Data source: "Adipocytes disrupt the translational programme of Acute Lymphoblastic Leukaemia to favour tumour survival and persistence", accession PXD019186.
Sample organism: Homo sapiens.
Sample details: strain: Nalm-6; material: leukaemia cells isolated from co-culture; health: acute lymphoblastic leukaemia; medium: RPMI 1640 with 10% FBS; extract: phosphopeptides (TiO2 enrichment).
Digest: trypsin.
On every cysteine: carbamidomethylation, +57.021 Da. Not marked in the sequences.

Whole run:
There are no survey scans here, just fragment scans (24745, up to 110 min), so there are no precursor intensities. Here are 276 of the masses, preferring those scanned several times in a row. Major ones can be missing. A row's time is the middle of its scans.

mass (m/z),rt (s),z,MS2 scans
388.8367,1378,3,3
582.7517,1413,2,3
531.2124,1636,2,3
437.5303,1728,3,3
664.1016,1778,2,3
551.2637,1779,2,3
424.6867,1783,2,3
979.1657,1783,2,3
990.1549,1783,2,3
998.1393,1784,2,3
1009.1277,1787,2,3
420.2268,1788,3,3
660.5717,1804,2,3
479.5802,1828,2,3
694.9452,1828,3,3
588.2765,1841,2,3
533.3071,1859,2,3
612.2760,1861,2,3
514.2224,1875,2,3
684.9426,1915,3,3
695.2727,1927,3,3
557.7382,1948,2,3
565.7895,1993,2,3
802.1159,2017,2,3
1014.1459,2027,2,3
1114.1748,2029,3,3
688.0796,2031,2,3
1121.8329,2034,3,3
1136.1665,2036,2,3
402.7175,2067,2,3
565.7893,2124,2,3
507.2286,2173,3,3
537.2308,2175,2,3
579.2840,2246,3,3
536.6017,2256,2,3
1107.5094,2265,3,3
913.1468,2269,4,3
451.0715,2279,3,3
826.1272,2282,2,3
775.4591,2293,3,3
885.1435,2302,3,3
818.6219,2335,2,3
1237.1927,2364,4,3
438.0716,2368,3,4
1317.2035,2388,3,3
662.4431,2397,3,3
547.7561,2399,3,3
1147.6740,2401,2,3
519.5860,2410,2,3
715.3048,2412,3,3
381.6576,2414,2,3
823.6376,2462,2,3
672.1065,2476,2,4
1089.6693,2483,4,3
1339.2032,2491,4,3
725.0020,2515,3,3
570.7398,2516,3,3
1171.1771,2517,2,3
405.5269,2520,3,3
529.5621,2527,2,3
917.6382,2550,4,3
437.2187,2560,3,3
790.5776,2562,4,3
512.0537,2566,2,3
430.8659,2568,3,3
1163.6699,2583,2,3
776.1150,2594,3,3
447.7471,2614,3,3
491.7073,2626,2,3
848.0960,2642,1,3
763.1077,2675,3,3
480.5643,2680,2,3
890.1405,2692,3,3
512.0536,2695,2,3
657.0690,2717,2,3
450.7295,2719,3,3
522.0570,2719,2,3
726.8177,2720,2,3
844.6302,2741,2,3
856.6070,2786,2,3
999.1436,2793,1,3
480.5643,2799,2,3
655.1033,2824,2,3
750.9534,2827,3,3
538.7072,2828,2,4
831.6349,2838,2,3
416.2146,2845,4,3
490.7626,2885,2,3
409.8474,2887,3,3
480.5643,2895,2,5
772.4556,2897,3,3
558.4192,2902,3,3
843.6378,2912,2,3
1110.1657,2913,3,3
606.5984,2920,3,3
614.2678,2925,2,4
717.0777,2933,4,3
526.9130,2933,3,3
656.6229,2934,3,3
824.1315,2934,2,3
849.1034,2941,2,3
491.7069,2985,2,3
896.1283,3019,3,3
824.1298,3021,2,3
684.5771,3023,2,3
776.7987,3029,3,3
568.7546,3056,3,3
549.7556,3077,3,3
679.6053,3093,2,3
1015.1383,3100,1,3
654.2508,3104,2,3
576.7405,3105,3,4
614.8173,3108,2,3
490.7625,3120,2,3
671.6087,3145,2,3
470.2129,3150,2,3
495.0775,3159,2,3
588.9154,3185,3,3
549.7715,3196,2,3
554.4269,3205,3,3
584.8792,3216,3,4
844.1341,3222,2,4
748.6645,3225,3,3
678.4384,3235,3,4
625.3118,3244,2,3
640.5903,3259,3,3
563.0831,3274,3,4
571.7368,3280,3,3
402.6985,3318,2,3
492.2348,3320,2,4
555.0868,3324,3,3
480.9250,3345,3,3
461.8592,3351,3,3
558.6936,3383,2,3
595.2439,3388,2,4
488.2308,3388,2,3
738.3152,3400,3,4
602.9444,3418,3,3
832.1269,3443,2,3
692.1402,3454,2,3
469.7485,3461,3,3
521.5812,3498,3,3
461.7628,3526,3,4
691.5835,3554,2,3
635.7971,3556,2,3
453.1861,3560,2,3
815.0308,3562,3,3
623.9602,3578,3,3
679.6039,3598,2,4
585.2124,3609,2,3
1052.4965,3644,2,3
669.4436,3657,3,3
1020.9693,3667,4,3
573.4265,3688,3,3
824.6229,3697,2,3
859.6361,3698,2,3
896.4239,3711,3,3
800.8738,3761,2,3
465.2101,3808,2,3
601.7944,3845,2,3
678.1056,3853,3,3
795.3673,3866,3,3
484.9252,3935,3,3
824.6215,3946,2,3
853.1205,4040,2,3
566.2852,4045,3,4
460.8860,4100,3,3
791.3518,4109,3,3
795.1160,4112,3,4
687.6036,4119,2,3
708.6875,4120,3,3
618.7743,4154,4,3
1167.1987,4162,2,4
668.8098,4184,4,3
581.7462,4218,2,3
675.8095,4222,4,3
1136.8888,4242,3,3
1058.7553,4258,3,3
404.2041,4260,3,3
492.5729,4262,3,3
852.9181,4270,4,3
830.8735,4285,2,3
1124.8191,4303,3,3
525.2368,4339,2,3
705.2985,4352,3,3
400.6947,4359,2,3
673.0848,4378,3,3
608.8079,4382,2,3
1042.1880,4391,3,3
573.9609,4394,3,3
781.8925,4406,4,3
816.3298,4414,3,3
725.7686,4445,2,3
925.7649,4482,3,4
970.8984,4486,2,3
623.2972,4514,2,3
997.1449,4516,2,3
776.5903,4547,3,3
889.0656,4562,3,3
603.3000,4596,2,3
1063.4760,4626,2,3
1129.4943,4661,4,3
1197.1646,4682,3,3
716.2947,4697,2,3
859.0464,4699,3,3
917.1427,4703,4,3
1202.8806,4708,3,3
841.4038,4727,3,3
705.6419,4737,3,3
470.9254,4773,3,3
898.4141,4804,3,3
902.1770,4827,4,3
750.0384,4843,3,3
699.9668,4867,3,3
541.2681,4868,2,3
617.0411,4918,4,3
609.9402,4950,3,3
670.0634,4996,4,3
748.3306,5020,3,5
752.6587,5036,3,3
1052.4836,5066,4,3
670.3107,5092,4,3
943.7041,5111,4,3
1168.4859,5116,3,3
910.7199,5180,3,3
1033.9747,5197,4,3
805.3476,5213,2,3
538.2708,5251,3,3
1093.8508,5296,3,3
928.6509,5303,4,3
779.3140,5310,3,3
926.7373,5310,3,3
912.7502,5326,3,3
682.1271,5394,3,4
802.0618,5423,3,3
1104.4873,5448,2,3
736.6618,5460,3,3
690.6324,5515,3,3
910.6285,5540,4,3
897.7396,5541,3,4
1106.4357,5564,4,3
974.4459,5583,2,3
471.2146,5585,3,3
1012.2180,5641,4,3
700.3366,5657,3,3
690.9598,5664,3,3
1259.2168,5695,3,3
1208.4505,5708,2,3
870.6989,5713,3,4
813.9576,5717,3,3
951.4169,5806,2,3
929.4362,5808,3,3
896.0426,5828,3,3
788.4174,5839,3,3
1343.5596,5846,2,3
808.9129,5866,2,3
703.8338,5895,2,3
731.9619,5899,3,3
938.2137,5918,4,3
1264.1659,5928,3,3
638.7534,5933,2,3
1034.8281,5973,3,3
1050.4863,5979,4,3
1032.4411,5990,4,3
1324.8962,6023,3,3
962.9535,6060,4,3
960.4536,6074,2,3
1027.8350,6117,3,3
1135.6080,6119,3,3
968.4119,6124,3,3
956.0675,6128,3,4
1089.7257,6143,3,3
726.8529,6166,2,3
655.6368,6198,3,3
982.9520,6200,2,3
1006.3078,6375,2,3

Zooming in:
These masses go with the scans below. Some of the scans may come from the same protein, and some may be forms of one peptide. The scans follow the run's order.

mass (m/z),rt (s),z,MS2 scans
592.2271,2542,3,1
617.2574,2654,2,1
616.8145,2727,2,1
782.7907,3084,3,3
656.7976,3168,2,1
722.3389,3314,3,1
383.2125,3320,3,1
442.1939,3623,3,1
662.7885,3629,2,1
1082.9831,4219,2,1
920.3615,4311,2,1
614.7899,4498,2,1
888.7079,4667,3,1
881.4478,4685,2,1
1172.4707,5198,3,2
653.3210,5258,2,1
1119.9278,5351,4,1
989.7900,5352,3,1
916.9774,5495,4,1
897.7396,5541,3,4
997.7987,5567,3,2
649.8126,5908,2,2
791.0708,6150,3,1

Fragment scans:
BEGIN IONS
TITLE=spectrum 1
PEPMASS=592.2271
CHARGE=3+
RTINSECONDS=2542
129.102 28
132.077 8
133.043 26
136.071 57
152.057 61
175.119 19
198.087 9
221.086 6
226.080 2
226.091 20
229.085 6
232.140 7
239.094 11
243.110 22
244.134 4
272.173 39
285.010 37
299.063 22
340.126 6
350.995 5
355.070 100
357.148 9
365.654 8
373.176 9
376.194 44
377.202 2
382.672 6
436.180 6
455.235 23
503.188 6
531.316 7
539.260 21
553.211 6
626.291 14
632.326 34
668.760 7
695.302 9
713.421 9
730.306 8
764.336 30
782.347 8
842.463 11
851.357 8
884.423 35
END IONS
Candidate sequences: {"NQGGYGGSSSSS(+79.97)SYGSGR": "65%", "NQGGYGGSSSS(+79.97)SSYGSGR": "20%", "none of these": "15%"}
Explained peaks (best match): 376.194 is y4, 243.110 is b2, 539.260 is y5, 175.119 is y1, 626.291 is y6, 695.302 is y7-H3PO4, 357.148 is b4, 782.347 is y8-H3PO4, 232.140 is y2, 503.188 is b5-NH3, 340.126 is b4-NH3, 226.080 is b2-NH3

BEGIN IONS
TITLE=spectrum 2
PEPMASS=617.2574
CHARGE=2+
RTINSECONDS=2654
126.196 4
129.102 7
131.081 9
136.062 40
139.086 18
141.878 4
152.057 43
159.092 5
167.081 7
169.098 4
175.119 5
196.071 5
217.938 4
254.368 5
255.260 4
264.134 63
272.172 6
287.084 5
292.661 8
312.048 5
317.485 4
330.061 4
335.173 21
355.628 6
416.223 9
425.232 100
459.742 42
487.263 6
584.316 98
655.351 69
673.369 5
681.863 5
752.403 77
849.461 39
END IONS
Candidate sequences: {"GCS(+79.97)PPAPAGSPR": "99%"}
Explained peaks: 425.232 is y9 2+, 584.316 is y6, 752.403 is y8, 655.351 is y7, 459.742 is y10-H3PO4 2+, 849.461 is y9, 416.223 is y4, 292.661 is y6 2+, 272.172 is y2, 487.263 is y5, 287.084 is b3-H3PO4, 175.119 is y1, 169.098 is internal-PA

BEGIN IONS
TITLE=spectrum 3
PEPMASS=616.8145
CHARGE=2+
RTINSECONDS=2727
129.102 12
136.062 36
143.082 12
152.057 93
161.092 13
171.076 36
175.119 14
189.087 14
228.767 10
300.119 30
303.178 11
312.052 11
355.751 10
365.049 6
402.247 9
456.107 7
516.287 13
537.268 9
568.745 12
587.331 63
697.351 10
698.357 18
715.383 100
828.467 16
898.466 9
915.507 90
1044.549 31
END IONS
Candidate sequences: {"STESLQANVQR": "99%"}
Explained peaks: 715.383 is y6, 915.507 is y8, 587.331 is y5, 171.076 is b2-H2O, 1044.549 is y9, 300.119 is b3-H2O, 698.357 is y6-NH3, 828.467 is y7, 189.087 is b2, 175.119 is y1, 161.092 is a2, 516.287 is y4, 303.178 is y2, 402.247 is y3, 898.466 is y8-NH3

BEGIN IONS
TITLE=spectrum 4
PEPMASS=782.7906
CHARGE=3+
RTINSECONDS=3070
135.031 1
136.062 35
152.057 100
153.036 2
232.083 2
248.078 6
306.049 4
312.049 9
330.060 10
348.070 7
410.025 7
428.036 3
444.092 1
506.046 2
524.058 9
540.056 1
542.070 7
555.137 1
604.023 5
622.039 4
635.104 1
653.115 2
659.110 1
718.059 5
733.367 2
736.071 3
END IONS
Candidate sequences: not identified

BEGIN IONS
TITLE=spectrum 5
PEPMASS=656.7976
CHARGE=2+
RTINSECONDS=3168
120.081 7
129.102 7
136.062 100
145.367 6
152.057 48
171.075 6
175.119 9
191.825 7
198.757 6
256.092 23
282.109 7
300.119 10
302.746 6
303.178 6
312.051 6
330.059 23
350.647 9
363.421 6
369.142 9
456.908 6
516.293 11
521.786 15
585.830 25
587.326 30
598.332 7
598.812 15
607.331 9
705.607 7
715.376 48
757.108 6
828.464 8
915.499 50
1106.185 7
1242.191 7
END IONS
Compared with scan 3, the neutral mass is about 79.97 Da heavier. The peaks in common include scan 3's y1, y2, y4, y5, y6, y7 and y8.
Candidate sequences: {"S(+79.97)TESLQANVQR": "75%", "ST(+79.97)ESLQANVQR": "25%"}
Explained peaks (best match): 915.499 is y8, 715.376 is y6, 587.326 is y5, 516.293 is y4, 300.119 is b3-H3PO4, 175.119 is y1, 828.464 is y7, 303.178 is y2, 171.075 is b2-H3PO4

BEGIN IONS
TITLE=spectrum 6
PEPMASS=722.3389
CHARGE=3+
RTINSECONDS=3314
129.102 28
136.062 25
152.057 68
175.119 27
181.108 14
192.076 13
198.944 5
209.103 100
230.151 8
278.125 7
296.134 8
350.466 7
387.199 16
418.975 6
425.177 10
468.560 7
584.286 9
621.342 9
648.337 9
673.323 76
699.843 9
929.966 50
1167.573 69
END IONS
Candidate sequences: {"AHSEVFTKPSGQQTLS(+79.97)PDR": "75%", "AHSEVFTKPSGQQT(+79.97)LSPDR": "10%", "none of these": "15%"}
Explained peaks (best match): 209.103 is b2, 1167.573 is y11-H3PO4, 929.966 is y17-H3PO4 2+, 175.119 is y1, 387.199 is y3, 181.108 is a2, 425.177 is b4, 584.286 is y11-H3PO4 2+, 648.337 is y12-H3PO4 2+, 296.134 is b3, 230.151 is internal-TK, 278.125 is b3-H2O

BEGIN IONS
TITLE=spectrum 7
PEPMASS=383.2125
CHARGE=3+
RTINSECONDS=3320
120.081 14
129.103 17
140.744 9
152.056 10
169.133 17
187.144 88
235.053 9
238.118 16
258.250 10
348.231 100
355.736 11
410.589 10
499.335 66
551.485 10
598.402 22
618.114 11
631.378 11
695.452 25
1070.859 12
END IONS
Candidate sequences: {"T(+79.97)ISAPVVRPK": "50%", "TIS(+79.97)APVVRPK": "35%"}
Explained peaks (best match): 348.231 is y6 2+, 499.335 is y4, 695.452 is y6, 598.402 is y5, 129.103 is y1-H2O

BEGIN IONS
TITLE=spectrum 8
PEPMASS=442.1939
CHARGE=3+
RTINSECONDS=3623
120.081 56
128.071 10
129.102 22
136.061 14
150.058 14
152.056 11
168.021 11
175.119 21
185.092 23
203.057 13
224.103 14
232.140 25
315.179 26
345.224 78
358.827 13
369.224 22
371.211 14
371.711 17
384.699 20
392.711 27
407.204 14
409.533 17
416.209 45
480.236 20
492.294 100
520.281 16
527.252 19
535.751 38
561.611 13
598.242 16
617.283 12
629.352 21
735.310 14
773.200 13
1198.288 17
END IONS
Candidate sequences: {"S(+79.97)PTGASDHFLGR": "65%", "SPT(+79.97)GASDHFLGR": "30%"}
Explained peaks (best match): 492.294 is y4, 345.224 is y3, 120.081 is immonium F, 416.209 is y7 2+, 315.179 is y5 2+, 232.140 is y2, 629.352 is y5, 175.119 is y1, 480.236 is y9 2+, 409.533 is parent-H3PO4 3+, 598.242 is b7-H3PO4, 735.310 is b8-H3PO4, 407.204 is y7-H2O 2+

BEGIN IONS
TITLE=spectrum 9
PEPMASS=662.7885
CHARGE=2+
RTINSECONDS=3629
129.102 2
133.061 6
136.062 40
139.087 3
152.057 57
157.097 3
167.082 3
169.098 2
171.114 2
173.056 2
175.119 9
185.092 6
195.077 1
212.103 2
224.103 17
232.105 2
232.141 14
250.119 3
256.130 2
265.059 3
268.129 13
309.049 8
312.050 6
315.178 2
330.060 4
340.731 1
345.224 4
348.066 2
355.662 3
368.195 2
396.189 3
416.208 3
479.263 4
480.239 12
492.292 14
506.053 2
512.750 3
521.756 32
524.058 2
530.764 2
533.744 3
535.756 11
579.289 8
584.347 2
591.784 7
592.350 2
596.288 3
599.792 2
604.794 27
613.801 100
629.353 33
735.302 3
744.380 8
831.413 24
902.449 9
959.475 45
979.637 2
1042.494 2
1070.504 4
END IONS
Candidate sequences: {"S(+79.97)PTGASDHFLGR": "98%"}
Explained peaks: 613.801 is parent-H3PO4 2+, 959.475 is y9, 629.353 is y5, 521.756 is y10-H2O 2+, 831.413 is y7, 492.292 is y4, 232.141 is y2, 268.129 is b3-H3PO4, 480.239 is y9 2+, 902.449 is y8, 175.119 is y1, 744.380 is y6, 579.289 is y11 2+, 345.224 is y3, 396.189 is b5-H3PO4, 265.059 is b2, 167.082 is b2-H3PO4, 735.302 is b8-H3PO4, 416.208 is y7 2+, 530.764 is y10 2+, 171.114 is internal-LG, 256.130 is internal-PTG

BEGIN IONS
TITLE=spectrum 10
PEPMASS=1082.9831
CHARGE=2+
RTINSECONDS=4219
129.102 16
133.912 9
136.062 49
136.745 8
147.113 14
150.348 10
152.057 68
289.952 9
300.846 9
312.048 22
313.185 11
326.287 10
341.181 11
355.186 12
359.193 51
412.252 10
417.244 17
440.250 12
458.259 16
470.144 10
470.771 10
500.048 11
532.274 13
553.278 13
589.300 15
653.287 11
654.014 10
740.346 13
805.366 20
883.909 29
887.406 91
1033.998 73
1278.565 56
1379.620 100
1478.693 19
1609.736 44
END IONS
Candidate sequences: {"STIGVMVTAS(+79.97)HNPEEDNGVK": "75%", "STIGVMVT(+79.97)ASHNPEEDNGVK": "15%"}
Explained peaks (best match): 1379.620 is y13-H3PO4, 887.406 is y8, 1033.998 is parent-H3PO4 2+, 1278.565 is b12, 359.193 is b4, 1609.736 is y15-H3PO4, 805.366 is y15-H3PO4 2+, 1478.693 is y14-H3PO4, 417.244 is y4, 129.102 is y1-H2O, 458.259 is b5, 589.300 is b6, 147.113 is y1, 532.274 is y5, 440.250 is b5-H2O, 341.181 is b4-H2O

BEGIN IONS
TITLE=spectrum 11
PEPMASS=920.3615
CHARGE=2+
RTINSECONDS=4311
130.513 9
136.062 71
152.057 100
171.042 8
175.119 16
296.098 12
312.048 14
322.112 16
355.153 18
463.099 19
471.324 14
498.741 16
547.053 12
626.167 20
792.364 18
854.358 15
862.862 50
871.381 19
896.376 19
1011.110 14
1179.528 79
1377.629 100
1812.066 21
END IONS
Candidate sequences: unidentified

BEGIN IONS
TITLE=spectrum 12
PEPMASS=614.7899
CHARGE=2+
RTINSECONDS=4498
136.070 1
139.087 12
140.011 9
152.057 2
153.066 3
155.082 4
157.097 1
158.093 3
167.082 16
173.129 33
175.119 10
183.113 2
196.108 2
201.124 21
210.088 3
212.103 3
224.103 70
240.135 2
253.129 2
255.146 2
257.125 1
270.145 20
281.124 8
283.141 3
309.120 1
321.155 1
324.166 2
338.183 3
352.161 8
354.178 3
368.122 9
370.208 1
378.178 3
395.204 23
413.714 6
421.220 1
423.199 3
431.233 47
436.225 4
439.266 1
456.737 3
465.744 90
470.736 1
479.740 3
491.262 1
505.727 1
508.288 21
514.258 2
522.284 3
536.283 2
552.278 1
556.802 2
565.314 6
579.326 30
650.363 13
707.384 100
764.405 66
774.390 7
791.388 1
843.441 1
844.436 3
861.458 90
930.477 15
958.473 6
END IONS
Candidate sequences: {"SLS(+79.97)PGGAALGYR": "99%"}
Explained peaks: 707.384 is y7, 861.458 is y9, 465.744 is y10-H3PO4 2+, 764.405 is y8, 431.233 is y9 2+, 173.129 is a2, 579.326 is y5, 395.204 is y3, 201.124 is b2, 508.288 is y4, 270.145 is b3-H3PO4, 930.477 is y10-H3PO4, 650.363 is y6, 175.119 is y1, 368.122 is b3, 155.082 is internal-PG, 522.284 is y11-H3PO4 2+, 378.178 is y3-NH3, 283.141 is internal-PGGA, 844.436 is y9-NH3, 354.178 is internal-PGGAA, 212.103 is internal-PGG, 338.183 is y2, 158.093 is y1-NH3, 183.113 is b2-H2O, 491.262 is y4-NH3, 552.278 is b7-H3PO4, 257.125 is internal-GGAA, 321.155 is y2-NH3, 505.727 is y10-H2O 2+

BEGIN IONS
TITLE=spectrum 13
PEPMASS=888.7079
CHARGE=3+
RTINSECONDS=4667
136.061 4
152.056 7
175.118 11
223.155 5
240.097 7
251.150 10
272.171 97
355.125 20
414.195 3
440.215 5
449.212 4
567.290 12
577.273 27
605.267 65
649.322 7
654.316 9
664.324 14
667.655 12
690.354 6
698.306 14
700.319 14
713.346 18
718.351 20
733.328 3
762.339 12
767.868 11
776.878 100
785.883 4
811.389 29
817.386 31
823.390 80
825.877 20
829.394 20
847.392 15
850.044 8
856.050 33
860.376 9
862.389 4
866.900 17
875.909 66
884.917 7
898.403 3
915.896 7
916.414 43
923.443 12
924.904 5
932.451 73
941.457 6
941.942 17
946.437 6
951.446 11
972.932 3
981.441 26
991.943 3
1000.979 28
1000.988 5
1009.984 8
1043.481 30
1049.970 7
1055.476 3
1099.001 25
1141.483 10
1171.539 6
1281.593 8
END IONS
Candidate sequences: {"(-17.03)-QQDLHLES(+79.97)PQRQPEYSPES(+79.97)PR": "90%", "(-17.03)-QQDLHLES(+79.97)PQRQPEYS(+79.97)PESPR": "10%"}
Explained peaks (best match): 776.878 is y13-H3PO4 2+, 272.171 is y2, 605.267 is b5, 916.414 is b8-H3PO4, 856.050 is parent-H3PO4 3+, 817.386 is y7-H3PO4, 1043.481 is y9-H3PO4, 577.273 is a5, 981.441 is y16-H3PO4 2+, 718.351 is b6, 355.125 is b3, 713.346 is b12-H3PO4 2+, 847.392 is b7, 664.324 is y11-H3PO4 2+, 698.306 is b11 2+, 762.339 is b12 2+, 567.290 is y5-H3PO4, 951.446 is b16-H3PO4 2+, 175.118 is y1, 251.150 is internal-LH, 860.376 is y14-H3PO4 2+, 654.316 is y6-H3PO4, 1049.970 is y17-H3PO4 2+, 649.322 is b11-H3PO4 2+, 240.097 is b2, 690.354 is a6, 1171.539 is y10-H3PO4, 924.904 is y15-H3PO4 2+, 223.155 is internal-LH-CO

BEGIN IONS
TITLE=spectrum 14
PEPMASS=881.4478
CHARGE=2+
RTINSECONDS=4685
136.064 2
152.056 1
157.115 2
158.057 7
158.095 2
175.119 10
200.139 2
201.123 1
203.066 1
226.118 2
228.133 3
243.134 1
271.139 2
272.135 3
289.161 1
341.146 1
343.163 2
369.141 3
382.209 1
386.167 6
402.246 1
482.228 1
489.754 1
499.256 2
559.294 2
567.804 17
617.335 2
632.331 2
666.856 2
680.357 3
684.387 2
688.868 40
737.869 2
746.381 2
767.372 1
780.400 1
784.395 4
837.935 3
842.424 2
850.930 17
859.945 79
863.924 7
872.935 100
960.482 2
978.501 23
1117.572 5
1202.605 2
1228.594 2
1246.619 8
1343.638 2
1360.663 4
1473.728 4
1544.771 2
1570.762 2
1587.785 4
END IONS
Candidate sequences: unassigned

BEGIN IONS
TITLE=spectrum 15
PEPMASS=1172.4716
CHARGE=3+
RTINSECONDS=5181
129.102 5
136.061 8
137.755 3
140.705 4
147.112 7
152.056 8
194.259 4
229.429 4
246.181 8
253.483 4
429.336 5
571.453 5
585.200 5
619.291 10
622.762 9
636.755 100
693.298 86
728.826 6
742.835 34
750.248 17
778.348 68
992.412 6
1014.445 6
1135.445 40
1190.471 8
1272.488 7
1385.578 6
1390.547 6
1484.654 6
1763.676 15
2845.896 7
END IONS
Candidate sequences: none found

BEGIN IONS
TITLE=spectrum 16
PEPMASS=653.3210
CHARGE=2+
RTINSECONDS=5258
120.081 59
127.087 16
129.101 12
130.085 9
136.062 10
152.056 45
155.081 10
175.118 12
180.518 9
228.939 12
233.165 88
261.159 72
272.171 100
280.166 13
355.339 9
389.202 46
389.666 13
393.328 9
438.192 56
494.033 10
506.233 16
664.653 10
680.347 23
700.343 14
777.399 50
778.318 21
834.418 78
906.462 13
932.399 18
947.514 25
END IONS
Candidate sequences: {"FLLGPPQGGS(+79.97)PR": "99%"}
Explained peaks: 272.171 is y2, 233.165 is a2, 834.418 is y9-H3PO4, 261.159 is b2, 120.081 is immonium F, 438.192 is y8 2+, 777.399 is y8-H3PO4, 389.202 is y8-H3PO4 2+, 947.514 is y10-H3PO4, 680.347 is y7-H3PO4, 778.318 is y7, 932.399 is y9, 127.087 is internal-GP-CO, 389.666 is y7 2+, 175.118 is y1, 155.081 is internal-GP

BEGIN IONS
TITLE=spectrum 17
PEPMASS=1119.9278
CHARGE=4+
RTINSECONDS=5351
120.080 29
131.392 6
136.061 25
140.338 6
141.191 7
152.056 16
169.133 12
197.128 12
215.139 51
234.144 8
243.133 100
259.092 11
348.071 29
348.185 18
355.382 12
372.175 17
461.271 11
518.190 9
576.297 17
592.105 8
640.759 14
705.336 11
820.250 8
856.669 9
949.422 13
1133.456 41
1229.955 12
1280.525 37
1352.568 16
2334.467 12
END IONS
Candidate sequences: {"IEEPVSMEMDNHMSDKDESCYDNAEAAFS(+79.97)DDEEDLNSK": "90%"}
Explained peaks: 243.133 is b2, 215.139 is a2, 1133.456 is y10-H3PO4, 1280.525 is y11-H3PO4, 120.080 is immonium F, 348.185 is y3, 576.297 is y5, 372.175 is b3, 640.759 is y11-H3PO4 2+, 169.133 is internal-PV-CO, 197.128 is internal-PV, 259.092 is internal-EE, 705.336 is y6, 461.271 is y4, 234.144 is y2

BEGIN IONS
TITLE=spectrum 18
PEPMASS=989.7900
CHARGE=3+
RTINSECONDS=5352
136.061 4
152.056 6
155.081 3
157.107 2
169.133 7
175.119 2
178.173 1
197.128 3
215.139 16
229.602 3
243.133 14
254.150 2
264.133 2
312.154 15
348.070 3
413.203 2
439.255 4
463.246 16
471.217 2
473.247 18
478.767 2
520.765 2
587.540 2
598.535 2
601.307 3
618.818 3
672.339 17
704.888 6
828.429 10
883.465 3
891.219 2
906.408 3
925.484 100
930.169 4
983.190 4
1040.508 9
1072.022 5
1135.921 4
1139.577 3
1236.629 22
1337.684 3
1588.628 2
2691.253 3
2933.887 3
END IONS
Candidate sequences: {"ELLTSDS(+79.97)PPHNDIMTPVDPGVAQPNSR": "65%", "ELLTS(+79.97)DSPPHNDIMTPVDPGVAQPNSR": "15%", "ELLT(+79.97)SDSPPHNDIMTPVDPGVAQPNSR": "5%", "none of these": "15%"}
Explained peaks (best match): 925.484 is y9, 1236.629 is y12, 473.247 is y4, 672.339 is y6, 215.139 is a2, 463.246 is y9 2+, 312.154 is internal-PVD, 243.133 is b2, 828.429 is y8, 1040.508 is y10, 169.133 is internal-PV-CO, 439.255 is b4-H2O, 601.307 is y5, 197.128 is internal-PV, 1337.684 is y13, 1139.577 is y11, 618.818 is y12 2+, 155.081 is internal-PG, 520.765 is y10 2+, 175.119 is y1, 413.203 is internal-TPVD, 157.107 is y1-H2O, 254.150 is internal-PGV

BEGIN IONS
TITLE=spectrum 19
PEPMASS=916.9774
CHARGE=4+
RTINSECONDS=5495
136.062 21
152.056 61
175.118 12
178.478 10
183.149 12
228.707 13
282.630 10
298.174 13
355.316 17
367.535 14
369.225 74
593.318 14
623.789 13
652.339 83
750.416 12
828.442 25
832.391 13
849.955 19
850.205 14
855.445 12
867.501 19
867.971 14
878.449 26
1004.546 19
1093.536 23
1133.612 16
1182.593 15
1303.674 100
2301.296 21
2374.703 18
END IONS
Candidate sequences: {"VAS(+79.97)PLSPTSLTHTSRPPAALTPVPLSQGDLSHPPR": "20%", "VASPLS(+79.97)PTSLTHTSRPPAALTPVPLSQGDLSHPPR": "15%", "VASPLSPTSLTHTSRPPAALT(+79.97)PVPLSQGDLSHPPR": "10%", "none of these": "55%"}
Explained peaks (best match): 1303.674 is y12, 652.339 is y12 2+, 369.225 is y3, 878.449 is y8, 1093.536 is y10, 593.318 is y5, 298.174 is internal-PLS, 175.118 is y1

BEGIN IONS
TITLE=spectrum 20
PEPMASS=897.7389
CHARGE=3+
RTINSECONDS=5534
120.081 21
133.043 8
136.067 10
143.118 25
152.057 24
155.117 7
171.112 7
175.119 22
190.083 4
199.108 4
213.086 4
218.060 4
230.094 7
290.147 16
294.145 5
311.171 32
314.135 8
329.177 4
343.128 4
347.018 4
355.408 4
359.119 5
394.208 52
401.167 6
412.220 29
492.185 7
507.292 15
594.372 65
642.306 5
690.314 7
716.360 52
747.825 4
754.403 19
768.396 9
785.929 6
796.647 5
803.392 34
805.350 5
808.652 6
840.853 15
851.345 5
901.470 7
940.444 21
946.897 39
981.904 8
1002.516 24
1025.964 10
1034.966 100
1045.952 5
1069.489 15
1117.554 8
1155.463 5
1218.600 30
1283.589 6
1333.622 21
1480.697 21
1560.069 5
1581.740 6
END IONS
Candidate sequences: {"S(+79.97)LQTLPTDSSTFDTDTFCPPRPK": "85%", "SLQT(+79.97)LPTDSSTFDTDTFCPPRPK": "10%"}
Explained peaks (best match): 1034.966 is y18 2+, 594.372 is y5, 311.171 is b3-H3PO4, 1218.600 is y10, 412.220 is b4-H3PO4, 1002.516 is y8, 1333.622 is y11, 1480.697 is y12, 120.081 is immonium F, 754.403 is y6, 1025.964 is y18-H2O 2+, 314.135 is internal-PTD, 1117.554 is y9, 133.043 is immonium C(cam), 492.185 is b4-H2O, 171.112 is internal-PT-CO, 901.470 is y7, 1581.740 is y13, 401.167 is internal-PTDS, 199.108 is internal-PT

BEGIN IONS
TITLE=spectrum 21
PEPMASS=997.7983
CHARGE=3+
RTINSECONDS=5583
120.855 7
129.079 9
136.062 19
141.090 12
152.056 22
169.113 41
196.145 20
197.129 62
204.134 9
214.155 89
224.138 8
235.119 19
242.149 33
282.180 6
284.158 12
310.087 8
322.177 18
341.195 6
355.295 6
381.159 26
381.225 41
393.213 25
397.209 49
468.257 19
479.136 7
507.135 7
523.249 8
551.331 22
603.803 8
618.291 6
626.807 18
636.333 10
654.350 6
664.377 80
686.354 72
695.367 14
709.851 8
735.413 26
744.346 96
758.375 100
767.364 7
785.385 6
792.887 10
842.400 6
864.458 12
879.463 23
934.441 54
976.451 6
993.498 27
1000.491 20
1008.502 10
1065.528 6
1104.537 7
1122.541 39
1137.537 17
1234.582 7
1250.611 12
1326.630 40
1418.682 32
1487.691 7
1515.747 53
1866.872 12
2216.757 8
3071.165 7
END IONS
Candidate sequences: {"QLPALDGSLMGPES(+79.97)PPAQEEEAPVSPHK": "99%"}
Explained peaks: 758.375 is y14 2+, 214.155 is a2, 664.377 is y6, 197.129 is internal-PV, 934.441 is y18-H3PO4 2+, 1515.747 is y14, 397.209 is internal-PALD, 381.225 is y3, 1326.630 is y26-H3PO4 2+, 1122.541 is y10, 242.149 is b2, 1418.682 is y13, 993.498 is y9, 735.413 is y7, 393.213 is b4-NH3, 468.257 is y4, 235.119 is internal-PH, 322.177 is b3-NH3, 695.367 is b7, 1250.611 is y11, 864.458 is y8, 284.158 is internal-PVS, 792.887 is y15-H3PO4 2+, 523.249 is internal-PPAQE, 224.138 is b2-H2O, 709.851 is y13 2+, 1104.537 is y10-H2O, 1065.528 is b11-H2O, 282.180 is internal-LPA

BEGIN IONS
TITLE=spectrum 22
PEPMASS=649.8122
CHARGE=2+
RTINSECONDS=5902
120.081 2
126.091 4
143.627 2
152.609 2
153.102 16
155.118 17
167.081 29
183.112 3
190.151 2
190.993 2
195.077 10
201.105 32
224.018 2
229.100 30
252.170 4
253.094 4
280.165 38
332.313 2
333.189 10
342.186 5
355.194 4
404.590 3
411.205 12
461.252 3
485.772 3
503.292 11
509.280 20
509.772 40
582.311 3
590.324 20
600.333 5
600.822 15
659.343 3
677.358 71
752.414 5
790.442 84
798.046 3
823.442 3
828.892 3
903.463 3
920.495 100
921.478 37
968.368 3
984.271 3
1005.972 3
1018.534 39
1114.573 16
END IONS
Candidate sequences: {"S(+79.97)LPMLSSGLTGR": "99%"}
Explained peaks: 790.442 is y8, 677.358 is y7, 509.772 is y10 2+, 1018.534 is y10, 280.165 is b3-H3PO4, 921.478 is y9, 201.105 is internal-PM-CO, 229.100 is internal-PM, 590.324 is y6, 1114.573 is y11-NH3, 600.822 is parent-H3PO4 2+, 411.205 is b4-H3PO4, 503.292 is y5, 333.189 is y3, 342.186 is internal-LPM, 253.094 is a2, 461.252 is y9 2+, 903.463 is y9-H2O, 183.112 is b2-H3PO4, 659.343 is y7-H2O

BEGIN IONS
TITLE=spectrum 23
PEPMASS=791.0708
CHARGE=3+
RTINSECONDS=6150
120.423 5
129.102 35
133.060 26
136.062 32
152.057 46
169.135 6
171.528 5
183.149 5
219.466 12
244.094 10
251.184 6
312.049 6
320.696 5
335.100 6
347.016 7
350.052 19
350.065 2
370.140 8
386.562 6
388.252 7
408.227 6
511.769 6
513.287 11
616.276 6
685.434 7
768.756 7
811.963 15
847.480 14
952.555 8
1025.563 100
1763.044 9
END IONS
Candidate sequences: {"DQGS(+79.97)PLAAADVLKPQDSPLGLAK": "90%"}
Explained peaks: 1025.563 is y10, 129.102 is y1-H2O, 811.963 is y16 2+, 847.480 is y17 2+, 513.287 is y10 2+, 244.094 is b2, 952.555 is y19 2+, 370.140 is b4-H3PO4, 685.434 is y7, 388.252 is y4

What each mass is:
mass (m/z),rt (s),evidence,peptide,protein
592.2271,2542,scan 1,NQGGYGGSSSSS(+79.97)SYGSGR (site uncertain),HNRNPA1 (or a close relative)
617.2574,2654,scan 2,GCS(+79.97)PPAPAGSPR,FAM117A
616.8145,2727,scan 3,STESLQANVQR,RPL13
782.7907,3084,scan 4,unlabelled,-
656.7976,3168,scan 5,S(+79.97)TESLQANVQR (site uncertain),RPL13
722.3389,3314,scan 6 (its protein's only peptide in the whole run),AHSEVFTKPSGQQTLS(+79.97)PDR (site uncertain),HIVEP1 (rests on one peptide)
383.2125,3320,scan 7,T(+79.97)ISAPVVRPK (site uncertain),MDM4
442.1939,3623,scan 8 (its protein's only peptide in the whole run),S(+79.97)PTGASDHFLGR (site uncertain),BAHCC1 (rests on one peptide)
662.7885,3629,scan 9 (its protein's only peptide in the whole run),S(+79.97)PTGASDHFLGR,BAHCC1 (rests on one peptide)
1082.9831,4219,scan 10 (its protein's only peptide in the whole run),STIGVMVTAS(+79.97)HNPEEDNGVK (site uncertain),PGM3 (rests on one peptide)
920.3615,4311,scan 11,unlabelled,-
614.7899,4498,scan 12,SLS(+79.97)PGGAALGYR,RBM15
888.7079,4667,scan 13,(-17.03)-QQDLHLES(+79.97)PQRQPEYSPES(+79.97)PR (site uncertain),CCDC86
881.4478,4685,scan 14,unlabelled,-
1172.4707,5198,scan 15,unlabelled,-
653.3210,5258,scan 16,FLLGPPQGGS(+79.97)PR,SLX4
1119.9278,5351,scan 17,IEEPVSMEMDNHMSDKDESCYDNAEAAFS(+79.97)DDEEDLNSK,INTS3
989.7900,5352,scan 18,ELLTSDS(+79.97)PPHNDIMTPVDPGVAQPNSR (site uncertain),FOXO1
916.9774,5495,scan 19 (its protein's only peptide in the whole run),VAS(+79.97)PLSPTSLTHTSRPPAALTPVPLSQGDLSHPPR (only a guess),"PHF23, if the peptide is right (rests on one peptide)"
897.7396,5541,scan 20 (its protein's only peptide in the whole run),S(+79.97)LQTLPTDSSTFDTDTFCPPRPK (site uncertain),MIEF1 (rests on one peptide)
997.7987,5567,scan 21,QLPALDGSLMGPES(+79.97)PPAQEEEAPVSPHK,KRI1
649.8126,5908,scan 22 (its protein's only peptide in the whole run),S(+79.97)LPMLSSGLTGR,BAHD1 (rests on one peptide)
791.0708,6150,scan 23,DQGS(+79.97)PLAAADVLKPQDSPLGLAK,IRX1